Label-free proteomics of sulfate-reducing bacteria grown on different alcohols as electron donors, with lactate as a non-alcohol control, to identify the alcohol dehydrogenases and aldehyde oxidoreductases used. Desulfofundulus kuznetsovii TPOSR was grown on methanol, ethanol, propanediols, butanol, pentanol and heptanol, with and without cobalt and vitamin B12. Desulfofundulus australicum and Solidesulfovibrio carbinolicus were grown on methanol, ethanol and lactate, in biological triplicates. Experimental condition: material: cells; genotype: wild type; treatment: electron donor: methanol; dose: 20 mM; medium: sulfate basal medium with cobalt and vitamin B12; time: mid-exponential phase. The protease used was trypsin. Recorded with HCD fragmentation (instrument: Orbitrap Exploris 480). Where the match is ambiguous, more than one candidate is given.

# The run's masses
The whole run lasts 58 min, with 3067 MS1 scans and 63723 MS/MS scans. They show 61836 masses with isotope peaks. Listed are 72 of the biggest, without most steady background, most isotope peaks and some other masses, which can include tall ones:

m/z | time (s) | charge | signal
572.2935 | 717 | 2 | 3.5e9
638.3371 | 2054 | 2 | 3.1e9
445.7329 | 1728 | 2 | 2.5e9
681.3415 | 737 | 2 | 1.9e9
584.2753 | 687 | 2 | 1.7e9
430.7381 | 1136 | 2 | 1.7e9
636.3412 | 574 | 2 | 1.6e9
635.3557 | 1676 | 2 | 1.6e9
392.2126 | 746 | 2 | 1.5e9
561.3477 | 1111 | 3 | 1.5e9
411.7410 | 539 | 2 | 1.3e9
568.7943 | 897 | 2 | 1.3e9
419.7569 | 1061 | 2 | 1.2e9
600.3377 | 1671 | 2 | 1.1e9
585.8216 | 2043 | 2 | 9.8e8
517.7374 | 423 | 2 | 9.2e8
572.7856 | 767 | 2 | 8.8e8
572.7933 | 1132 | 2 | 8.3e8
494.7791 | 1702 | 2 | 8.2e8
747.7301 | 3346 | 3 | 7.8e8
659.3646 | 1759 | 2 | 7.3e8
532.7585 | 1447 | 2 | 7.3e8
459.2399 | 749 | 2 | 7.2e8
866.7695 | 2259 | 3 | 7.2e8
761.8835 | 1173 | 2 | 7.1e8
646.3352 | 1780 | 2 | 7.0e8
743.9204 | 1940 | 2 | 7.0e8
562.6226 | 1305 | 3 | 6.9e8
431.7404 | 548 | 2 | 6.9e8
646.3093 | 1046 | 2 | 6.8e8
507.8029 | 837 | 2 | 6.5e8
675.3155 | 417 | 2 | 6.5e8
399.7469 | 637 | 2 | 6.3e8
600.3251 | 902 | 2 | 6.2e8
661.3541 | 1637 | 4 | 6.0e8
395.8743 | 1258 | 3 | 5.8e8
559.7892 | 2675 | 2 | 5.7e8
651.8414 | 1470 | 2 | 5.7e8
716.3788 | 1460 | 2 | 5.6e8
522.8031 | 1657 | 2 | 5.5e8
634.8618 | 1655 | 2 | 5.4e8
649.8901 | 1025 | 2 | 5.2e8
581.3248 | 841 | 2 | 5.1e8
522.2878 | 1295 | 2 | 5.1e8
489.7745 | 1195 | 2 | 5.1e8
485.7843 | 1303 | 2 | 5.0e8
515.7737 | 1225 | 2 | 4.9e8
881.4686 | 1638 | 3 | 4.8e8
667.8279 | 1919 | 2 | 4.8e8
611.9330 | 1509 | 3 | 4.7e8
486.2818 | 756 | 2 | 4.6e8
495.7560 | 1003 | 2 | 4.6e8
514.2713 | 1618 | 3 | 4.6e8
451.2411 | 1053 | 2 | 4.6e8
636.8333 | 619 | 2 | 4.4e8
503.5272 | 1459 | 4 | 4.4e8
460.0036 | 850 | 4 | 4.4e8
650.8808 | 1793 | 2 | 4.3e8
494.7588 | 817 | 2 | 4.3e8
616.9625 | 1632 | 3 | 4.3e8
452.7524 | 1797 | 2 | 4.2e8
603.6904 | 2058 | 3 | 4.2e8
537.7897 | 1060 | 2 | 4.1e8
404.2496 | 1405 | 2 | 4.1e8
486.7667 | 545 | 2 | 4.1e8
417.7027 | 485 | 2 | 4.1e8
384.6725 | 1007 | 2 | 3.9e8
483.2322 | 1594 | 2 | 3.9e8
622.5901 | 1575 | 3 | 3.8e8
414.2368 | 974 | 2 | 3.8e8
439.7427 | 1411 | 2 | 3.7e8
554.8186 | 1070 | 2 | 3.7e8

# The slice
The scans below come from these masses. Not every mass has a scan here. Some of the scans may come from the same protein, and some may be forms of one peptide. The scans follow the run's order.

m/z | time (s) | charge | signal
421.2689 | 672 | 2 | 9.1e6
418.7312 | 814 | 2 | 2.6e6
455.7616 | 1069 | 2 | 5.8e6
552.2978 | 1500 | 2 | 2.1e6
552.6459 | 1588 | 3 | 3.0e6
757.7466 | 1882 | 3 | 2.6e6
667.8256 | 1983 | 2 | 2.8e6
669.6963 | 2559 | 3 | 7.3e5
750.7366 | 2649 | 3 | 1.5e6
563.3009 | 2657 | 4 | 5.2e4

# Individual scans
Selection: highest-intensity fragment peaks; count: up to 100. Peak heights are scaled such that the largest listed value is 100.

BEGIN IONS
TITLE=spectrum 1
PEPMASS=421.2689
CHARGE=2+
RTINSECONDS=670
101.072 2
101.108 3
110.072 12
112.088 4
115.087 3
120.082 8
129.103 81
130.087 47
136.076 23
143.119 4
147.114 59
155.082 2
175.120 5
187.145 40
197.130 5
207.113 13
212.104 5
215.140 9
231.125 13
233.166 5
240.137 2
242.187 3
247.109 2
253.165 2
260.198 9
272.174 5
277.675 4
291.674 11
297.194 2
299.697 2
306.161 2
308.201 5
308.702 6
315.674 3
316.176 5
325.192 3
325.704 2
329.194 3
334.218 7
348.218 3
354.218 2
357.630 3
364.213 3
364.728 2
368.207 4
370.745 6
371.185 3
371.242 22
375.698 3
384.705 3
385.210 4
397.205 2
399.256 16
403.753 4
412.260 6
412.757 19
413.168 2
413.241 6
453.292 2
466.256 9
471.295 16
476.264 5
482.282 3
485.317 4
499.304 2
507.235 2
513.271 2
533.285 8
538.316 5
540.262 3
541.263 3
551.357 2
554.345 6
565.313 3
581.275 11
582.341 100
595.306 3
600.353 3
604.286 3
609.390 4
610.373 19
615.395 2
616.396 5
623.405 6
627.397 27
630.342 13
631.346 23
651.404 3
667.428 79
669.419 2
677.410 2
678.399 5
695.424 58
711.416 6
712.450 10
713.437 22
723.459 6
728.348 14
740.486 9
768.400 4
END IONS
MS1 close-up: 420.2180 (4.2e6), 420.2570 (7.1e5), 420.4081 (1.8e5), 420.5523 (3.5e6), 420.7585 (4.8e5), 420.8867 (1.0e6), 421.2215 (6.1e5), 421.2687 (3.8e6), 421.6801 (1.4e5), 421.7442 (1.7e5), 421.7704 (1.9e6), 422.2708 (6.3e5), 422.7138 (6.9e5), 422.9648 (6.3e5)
Sequences that fit:
- TLRPNLK	high
Marked peaks: [(101.108, "K immonium"), (112.088, "R-NH3 immonium"), (129.103, "y1-H2O+"), (130.087, "y1-NH3+"), (147.114, "y1+"), (187.145, "a2+"), (197.130, "b2-H2O+"), (212.104, "PN internal"), (215.140, "b2+"), (242.187, "y2-H2O+"), (260.198, "y2+"), (291.674, "b5++"), (348.218, "b6++"), (354.218, "b3-NH3+"), (368.207, "RPN internal"), (370.745, "y6++"), (371.242, "b3+"), (412.260, "precursor-H2O++"), (412.757, "precursor-NH3++"), (471.295, "y4+"), (554.345, "a5+"), (565.313, "b5-NH3+"), (582.341, "b5+"), (610.373, "y5-NH3+"), (627.397, "y5+"), (667.428, "a6+"), (677.410, "b6-H2O+"), (678.399, "b6-NH3+"), (695.424, "b6+"), (723.459, "y6-NH3+"), (740.486, "y6+")]
Another precursor seems to contribute: AYEKHPGFGPR, 3+, precursor 420.22. Ions: y1+ 175.120, y2+ 272.174, y3+ 329.194, y4+ 476.264, y5+ 533.285, y6+ 630.342

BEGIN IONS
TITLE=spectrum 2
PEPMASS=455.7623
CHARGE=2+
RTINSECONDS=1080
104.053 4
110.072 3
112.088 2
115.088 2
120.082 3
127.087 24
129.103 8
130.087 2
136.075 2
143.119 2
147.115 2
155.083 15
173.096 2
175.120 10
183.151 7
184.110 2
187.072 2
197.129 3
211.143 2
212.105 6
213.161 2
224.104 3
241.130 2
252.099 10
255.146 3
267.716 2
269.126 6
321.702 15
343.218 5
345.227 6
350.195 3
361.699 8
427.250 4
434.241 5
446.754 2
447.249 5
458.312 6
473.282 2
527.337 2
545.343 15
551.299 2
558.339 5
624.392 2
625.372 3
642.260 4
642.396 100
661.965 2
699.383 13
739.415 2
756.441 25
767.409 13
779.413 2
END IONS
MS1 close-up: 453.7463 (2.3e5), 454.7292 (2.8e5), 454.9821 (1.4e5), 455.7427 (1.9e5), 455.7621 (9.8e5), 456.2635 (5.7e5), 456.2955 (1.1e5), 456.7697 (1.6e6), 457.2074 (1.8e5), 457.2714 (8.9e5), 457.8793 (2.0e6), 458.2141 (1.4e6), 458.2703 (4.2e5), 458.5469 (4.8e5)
Sequences that fit:
- GPNPSLGLR	high
Marked peaks: [(112.088, "R-NH3 immonium"), (127.087, "a2+"), (155.083, "b2+"), (175.120, "y1+"), (184.110, "PN-CO internal"), (212.105, "PN internal"), (241.130, "a3+"), (252.099, "b3-NH3+"), (269.126, "b3+"), (321.702, "y6++"), (345.227, "y3+"), (427.250, "y8++"), (446.754, "precursor-H2O++"), (447.249, "precursor-NH3++"), (458.312, "y4+"), (527.337, "y5-H2O+"), (545.343, "y5+"), (624.392, "y6-H2O+"), (625.372, "y6-NH3+"), (642.396, "y6+"), (739.415, "y7-NH3+"), (756.441, "y7+")]

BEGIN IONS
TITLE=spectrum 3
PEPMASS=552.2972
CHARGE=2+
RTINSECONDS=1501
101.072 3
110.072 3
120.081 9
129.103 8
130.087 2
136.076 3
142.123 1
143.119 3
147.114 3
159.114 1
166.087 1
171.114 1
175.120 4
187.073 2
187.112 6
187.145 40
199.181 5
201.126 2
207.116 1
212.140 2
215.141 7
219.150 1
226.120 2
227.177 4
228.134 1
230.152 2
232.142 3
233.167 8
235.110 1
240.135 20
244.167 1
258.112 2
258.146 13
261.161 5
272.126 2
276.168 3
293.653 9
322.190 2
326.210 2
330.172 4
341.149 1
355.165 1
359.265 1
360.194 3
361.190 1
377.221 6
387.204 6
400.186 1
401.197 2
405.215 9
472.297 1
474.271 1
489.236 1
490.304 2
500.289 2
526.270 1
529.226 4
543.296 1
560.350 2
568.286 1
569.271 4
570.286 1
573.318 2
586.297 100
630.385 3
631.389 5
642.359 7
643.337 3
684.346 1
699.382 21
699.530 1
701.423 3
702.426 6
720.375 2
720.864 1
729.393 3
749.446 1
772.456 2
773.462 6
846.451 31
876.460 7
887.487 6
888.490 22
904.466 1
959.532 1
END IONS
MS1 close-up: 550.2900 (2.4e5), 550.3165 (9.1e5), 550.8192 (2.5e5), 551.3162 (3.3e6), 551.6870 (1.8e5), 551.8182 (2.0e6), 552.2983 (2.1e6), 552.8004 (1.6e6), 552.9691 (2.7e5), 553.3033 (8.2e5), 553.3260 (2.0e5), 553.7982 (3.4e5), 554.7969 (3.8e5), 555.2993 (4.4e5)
Sequences that fit:
- GSIFIPQEGR	high
Marked peaks: [(101.072, "Q immonium"), (120.081, "F immonium"), (175.120, "y1+"), (187.073, "EG internal"), (201.126, "SI internal"), (226.120, "PQ internal"), (230.152, "a3+"), (232.142, "y2+"), (233.167, "IF-CO internal"), (240.135, "b3-H2O+"), (258.112, "QE internal"), (258.146, "b3+"), (261.161, "IF internal"), (293.653, "y5++"), (355.165, "PQE internal"), (377.221, "a4+"), (387.204, "b4-H2O+"), (405.215, "b4+"), (500.289, "b5-H2O+"), (543.296, "precursor-H2O++"), (568.286, "y5-H2O+"), (569.271, "y5-NH3+"), (586.297, "y5+"), (699.382, "y6+"), (846.451, "y7+"), (959.532, "y8+")]
Another precursor seems to contribute: TLDAAAAEIVK, 2+, precursor 551.32. Ions: y1+ 147.114, b2+ 215.141, y3+ 359.265, y6+ 630.385, y7+ 701.423, y8+ 772.456, y9+ 887.487

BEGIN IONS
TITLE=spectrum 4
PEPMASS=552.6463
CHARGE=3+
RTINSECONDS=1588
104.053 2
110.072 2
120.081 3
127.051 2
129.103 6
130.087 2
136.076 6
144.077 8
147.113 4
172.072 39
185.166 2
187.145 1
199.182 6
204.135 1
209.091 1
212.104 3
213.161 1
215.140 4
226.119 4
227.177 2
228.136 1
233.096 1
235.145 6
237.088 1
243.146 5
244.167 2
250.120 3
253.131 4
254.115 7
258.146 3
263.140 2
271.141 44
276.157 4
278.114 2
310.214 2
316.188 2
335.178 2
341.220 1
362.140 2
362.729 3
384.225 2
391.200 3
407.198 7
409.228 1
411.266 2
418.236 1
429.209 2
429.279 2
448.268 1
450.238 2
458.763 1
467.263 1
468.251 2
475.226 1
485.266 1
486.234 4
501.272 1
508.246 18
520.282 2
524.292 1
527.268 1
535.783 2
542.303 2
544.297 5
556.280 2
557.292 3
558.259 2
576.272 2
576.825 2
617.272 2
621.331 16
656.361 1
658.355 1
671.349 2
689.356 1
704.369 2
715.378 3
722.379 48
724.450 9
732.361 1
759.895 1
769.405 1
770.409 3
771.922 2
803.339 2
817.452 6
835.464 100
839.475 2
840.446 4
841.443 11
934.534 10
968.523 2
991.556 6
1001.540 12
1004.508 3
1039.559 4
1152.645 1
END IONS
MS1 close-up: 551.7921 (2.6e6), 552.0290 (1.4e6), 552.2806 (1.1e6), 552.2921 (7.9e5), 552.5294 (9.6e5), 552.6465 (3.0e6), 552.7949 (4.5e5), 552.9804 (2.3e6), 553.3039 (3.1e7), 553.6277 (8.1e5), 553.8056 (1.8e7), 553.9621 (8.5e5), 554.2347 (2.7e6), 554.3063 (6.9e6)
Sequences that fit:
- ILNYLAEDPAGRVPK	fairly high
Marked peaks: [(129.103, "y1-H2O+"), (130.087, "y1-NH3+"), (136.076, "Y immonium"), (147.113, "y1+"), (199.182, "a2+"), (227.177, "b2+"), (244.167, "y2+"), (341.220, "b3+"), (362.729, "y7++"), (520.282, "y10++"), (576.825, "y11++"), (658.355, "y12++"), (715.378, "y13++"), (724.450, "y7+"), (771.922, "y14++"), (817.452, "b7+"), (839.475, "y8+"), (968.523, "y9+"), (1039.559, "y10+"), (1152.645, "y11+")]
Another precursor seems to contribute: NGVLTITMEK, 2+, precursor 553.30. Ions: b2+ 172.072, b3+ 271.141, y2+ 276.157, b4+ 384.225, y3+ 407.198, y4+ 508.246, y5+ 621.331, y6+ 722.379, y7+ 835.464, y8+ 934.534, y9+ 991.556

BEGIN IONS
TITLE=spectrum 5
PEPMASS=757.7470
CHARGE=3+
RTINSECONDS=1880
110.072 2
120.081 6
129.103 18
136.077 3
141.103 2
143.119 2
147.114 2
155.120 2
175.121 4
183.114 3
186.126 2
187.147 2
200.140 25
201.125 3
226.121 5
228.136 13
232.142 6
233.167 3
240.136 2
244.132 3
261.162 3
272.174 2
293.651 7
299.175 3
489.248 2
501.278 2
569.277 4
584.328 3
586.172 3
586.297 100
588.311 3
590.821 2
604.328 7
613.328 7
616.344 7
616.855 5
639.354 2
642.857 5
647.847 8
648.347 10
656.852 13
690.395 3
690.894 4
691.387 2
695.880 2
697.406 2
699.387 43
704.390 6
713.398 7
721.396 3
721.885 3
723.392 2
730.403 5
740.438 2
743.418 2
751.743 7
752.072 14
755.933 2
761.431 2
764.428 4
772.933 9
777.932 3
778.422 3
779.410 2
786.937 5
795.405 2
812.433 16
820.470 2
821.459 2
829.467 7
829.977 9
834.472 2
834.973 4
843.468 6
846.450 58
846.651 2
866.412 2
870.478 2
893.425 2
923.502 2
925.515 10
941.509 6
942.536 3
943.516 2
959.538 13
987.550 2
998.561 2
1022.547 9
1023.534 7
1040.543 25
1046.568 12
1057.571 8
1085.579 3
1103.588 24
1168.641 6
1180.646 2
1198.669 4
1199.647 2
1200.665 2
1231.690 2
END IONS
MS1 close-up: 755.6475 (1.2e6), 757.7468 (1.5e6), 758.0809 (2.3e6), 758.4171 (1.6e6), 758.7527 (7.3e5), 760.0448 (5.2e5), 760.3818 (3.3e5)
Relative to scan 3, this peptide measures about 1167.64 Da heavier. The peaks in common include that scan's y1+, y2+, y5+, y5++, y6+, y7+ and y8+.
Sequences that fit:
- NLAERLDLDKGSIFIPQEGR	high
Marked peaks: [(120.081, "F immonium"), (175.121, "y1+"), (183.114, "SI-H2O internal"), (186.126, "KG internal"), (200.140, "a2+"), (201.125, "SI internal"), (226.121, "PQ internal"), (228.136, "b2+"), (232.142, "y2+"), (233.167, "IF-CO internal"), (244.132, "DK internal"), (261.162, "IF internal"), (293.651, "y5++"), (299.175, "b3+"), (489.248, "y4+"), (569.277, "y5-NH3+"), (584.328, "b5+"), (586.297, "y5+"), (604.328, "b11-H2O++"), (613.328, "b11++"), (616.344, "y11++"), (647.847, "b12-H2O++"), (648.347, "b12-NH3++"), (656.852, "b12++"), (697.406, "b6+"), (699.387, "y6+"), (704.390, "b13-H2O++"), (713.398, "b13++"), (721.396, "y13-H2O++"), (721.885, "y13-NH3++"), (730.403, "y13++"), (751.743, "precursor-H2O+++"), (752.072, "precursor-NH3+++"), (777.932, "b14-H2O++"), (778.422, "b14-NH3++"), (779.410, "y14-NH3++"), (786.937, "b14++"), (795.405, "b7-NH3+"), (812.433, "b7+"), (834.472, "b15-H2O++"), (843.468, "b15++"), (846.450, "y7+"), (925.515, "b8+"), (959.538, "y8+"), (1022.547, "y18++"), (1023.534, "b9-NH3+"), (1040.543, "b9+"), (1046.568, "y9+"), (1085.579, "y10-H2O+"), (1103.588, "y10+"), (1168.641, "b10+"), (1231.690, "y11+")]

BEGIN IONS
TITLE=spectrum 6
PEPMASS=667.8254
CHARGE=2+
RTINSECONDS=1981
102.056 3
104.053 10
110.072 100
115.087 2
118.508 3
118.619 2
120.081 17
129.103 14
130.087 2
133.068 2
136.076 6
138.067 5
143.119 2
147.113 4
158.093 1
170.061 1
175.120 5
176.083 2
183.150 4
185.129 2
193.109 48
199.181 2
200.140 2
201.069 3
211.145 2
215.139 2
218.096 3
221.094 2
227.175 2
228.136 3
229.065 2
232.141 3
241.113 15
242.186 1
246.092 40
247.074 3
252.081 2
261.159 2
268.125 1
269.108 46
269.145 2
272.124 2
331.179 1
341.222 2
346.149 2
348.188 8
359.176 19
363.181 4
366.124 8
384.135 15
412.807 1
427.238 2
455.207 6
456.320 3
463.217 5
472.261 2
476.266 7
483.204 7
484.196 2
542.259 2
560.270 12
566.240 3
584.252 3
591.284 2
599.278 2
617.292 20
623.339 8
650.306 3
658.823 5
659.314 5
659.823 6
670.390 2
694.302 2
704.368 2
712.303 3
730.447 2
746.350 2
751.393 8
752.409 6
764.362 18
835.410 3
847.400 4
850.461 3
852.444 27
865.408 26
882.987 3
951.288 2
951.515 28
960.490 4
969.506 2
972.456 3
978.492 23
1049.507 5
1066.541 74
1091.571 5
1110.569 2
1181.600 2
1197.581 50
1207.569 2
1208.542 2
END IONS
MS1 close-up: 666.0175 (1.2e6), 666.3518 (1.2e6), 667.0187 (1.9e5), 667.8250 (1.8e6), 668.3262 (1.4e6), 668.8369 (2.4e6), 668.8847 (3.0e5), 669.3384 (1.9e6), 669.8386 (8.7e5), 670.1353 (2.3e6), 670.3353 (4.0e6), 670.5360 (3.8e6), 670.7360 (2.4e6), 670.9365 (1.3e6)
Sequences that fit:
- HMDVTQFLMGR	high
Marked peaks: [(104.053, "M immonium"), (110.072, "H immonium"), (120.081, "F immonium"), (158.093, "y1-NH3+"), (175.120, "y1+"), (232.141, "y2+"), (241.113, "a2+"), (247.074, "MD internal"), (261.159, "FL internal"), (269.108, "b2+"), (363.181, "y3+"), (366.124, "b3-H2O+"), (384.135, "b3+"), (455.207, "a4+"), (476.266, "y4+"), (483.204, "b4+"), (566.240, "b5-H2O+"), (584.252, "b5+"), (623.339, "y5+"), (658.823, "precursor-H2O++"), (659.314, "precursor-NH3++"), (694.302, "b6-H2O+"), (751.393, "y6+"), (835.410, "y7-NH3+"), (852.444, "y7+"), (951.515, "y8+"), (972.456, "b8+"), (1049.507, "y9-NH3+"), (1066.541, "y9+"), (1197.581, "y10+")]

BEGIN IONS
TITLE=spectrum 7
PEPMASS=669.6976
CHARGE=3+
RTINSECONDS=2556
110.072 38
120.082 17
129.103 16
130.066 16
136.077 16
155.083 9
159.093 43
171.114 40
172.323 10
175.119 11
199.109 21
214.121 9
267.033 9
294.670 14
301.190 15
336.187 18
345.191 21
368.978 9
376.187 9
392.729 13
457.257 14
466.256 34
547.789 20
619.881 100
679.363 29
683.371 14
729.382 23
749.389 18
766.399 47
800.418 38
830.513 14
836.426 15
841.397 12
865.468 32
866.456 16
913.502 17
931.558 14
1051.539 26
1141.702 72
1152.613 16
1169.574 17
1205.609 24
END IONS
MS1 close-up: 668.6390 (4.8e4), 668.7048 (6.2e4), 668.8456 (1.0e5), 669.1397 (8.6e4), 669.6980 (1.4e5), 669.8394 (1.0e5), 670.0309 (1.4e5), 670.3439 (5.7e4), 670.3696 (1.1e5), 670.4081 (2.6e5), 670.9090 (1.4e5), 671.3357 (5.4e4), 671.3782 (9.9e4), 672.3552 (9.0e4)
Sequences that fit:
- HTVLHTLEYLAEALDGPK	fairly high
Marked peaks: [(110.072, "H immonium"), (129.103, "y1-H2O+"), (136.077, "Y immonium"), (294.670, "b5++"), (301.190, "y3+"), (336.187, "b6-H2O++"), (345.191, "b6++"), (392.729, "b7-H2O++"), (457.257, "y9++"), (466.256, "b8++"), (547.789, "b9++"), (729.382, "y7+"), (800.418, "y8+"), (913.502, "y9+"), (1205.609, "y11+")]
Another precursor seems to contribute: WTWVSPYMLR, 2+, precursor 669.84. Ions: y1+ 175.119, y5+ 679.363, y6+ 766.399, y7+ 865.468, y8+ 1051.539

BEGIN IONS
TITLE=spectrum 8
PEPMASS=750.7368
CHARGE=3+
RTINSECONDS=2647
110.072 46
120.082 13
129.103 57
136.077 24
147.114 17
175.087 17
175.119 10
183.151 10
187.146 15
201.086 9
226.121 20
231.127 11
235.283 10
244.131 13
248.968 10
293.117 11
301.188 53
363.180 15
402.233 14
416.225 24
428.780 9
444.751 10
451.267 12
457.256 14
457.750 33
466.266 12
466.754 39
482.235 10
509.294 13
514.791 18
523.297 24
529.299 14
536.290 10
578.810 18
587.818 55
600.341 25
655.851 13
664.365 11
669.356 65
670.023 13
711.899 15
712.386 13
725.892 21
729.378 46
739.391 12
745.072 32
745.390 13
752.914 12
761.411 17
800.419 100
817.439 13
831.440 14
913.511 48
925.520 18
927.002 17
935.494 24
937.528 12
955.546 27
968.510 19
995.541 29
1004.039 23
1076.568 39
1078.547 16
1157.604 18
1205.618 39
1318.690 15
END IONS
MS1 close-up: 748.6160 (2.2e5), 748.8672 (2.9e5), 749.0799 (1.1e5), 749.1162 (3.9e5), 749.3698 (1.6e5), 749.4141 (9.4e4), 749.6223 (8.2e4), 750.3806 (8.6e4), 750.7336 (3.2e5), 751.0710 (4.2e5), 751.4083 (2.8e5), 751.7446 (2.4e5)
Against scan 7, this peptide measures about 243.12 Da heavier. The peaks in common include that scan's y3+, y7+, y8+, y9+, y9++ and y11+. Shifted by that mass, divided by the ion's charge: that scan's b5++ to 416.225 (b7++ here), b6++ to 466.754 (b8++ here), b8++ to 587.818 (b10++ here), b9++ to 669.356 (b11++ here).
Sequences that fit:
- DKHTVLHTLEYLAEALDGPK	high
Marked peaks: [(110.072, "H immonium"), (129.103, "y1-H2O+"), (136.077, "Y immonium"), (147.114, "y1+"), (226.121, "b2-H2O+"), (244.131, "b2+"), (293.117, "EY internal"), (301.188, "y3+"), (363.180, "b3-H2O+"), (416.225, "b7++"), (451.267, "HTVL internal"), (457.256, "y9++"), (457.750, "b8-H2O++"), (466.754, "b8++"), (482.235, "b4+"), (514.791, "b9-NH3++"), (523.297, "b9++"), (529.299, "y5+"), (578.810, "b10-H2O++"), (587.818, "b10++"), (600.341, "y6+"), (669.356, "b11++"), (725.892, "b12++"), (729.378, "y7+"), (745.072, "precursor-NH3+++"), (761.411, "b13++"), (800.419, "y8+"), (831.440, "b7+"), (913.511, "y9+"), (927.002, "y17-NH3++"), (935.494, "y17++"), (995.541, "y18-NH3++"), (1004.039, "y18++"), (1076.568, "y10+"), (1157.604, "b10-NH3+"), (1205.618, "y11+"), (1318.690, "y12+")]

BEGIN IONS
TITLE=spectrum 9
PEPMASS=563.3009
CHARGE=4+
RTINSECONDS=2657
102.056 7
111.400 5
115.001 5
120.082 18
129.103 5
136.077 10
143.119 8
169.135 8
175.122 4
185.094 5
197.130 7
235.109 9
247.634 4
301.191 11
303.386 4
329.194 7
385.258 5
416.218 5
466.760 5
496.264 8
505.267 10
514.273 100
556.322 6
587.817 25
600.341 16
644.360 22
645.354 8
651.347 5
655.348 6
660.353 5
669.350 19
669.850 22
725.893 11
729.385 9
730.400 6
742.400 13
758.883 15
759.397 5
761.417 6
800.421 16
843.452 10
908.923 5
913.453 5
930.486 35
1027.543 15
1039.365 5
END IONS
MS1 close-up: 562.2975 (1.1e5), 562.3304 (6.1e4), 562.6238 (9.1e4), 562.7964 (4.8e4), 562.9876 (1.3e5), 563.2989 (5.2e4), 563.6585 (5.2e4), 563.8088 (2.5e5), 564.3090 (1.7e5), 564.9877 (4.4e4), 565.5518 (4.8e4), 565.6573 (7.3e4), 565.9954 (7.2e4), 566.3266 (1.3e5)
Same neutral mass as scan 8, at another charge and at about the same time. Recurring here: that scan's b10++, b11++, b12++, b13++, y3+, y6+, y7+ and y8+.
Sequences that fit:
- DKHTVLHTLEYLAEALDGPK	fairly high
Marked peaks: [(102.056, "E immonium"), (129.103, "y1-H2O+"), (136.077, "Y immonium"), (301.191, "y3+"), (416.218, "y4+"), (466.760, "b8++"), (587.817, "b10++"), (600.341, "y6+"), (651.347, "y12-NH3++"), (660.353, "b11-H2O++"), (669.350, "b11++"), (669.850, "b11++ iso1"), (725.893, "b12++"), (729.385, "y7+"), (761.417, "b13++"), (800.421, "y8+")]

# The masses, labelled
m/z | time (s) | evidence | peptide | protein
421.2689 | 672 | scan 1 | TLRPNLK | FAD-binding oxidoreductase (A0A4P6HLB4)
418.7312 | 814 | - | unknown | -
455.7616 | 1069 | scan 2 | GPNPSLGLR | FAD-binding oxidoreductase (A0A4P6HLB4)
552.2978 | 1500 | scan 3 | GSIFIPQEGR | FAD-binding oxidoreductase (A0A4P6HLB4)
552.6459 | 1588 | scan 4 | ILNYLAEDPAGRVPK | FAD-binding oxidoreductase (A0A4P6HLB4)
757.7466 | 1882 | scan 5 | NLAERLDLDKGSIFIPQEGR | FAD-binding oxidoreductase (A0A4P6HLB4)
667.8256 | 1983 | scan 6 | HMDVTQFLMGR | FAD-binding oxidoreductase (A0A4P6HLB4)
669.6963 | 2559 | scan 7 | HTVLHTLEYLAEALDGPK | FAD-binding oxidoreductase (A0A4P6HLB4)
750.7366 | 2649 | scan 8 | DKHTVLHTLEYLAEALDGPK | FAD-binding oxidoreductase (A0A4P6HLB4)
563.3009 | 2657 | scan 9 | DKHTVLHTLEYLAEALDGPK | FAD-binding oxidoreductase (A0A4P6HLB4)

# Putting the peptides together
- Scans 1, 2, 3, 4, 5, 6, 7, 8 and 9: 8 peptides of FAD-binding oxidoreductase (C3Y92_05360, A0A4P6HLB4, Solidesulfovibrio carbinolicus). These scans cover residues 831-845, 879-907, 1011-1028 and 1139-1158 of its 1174 residues.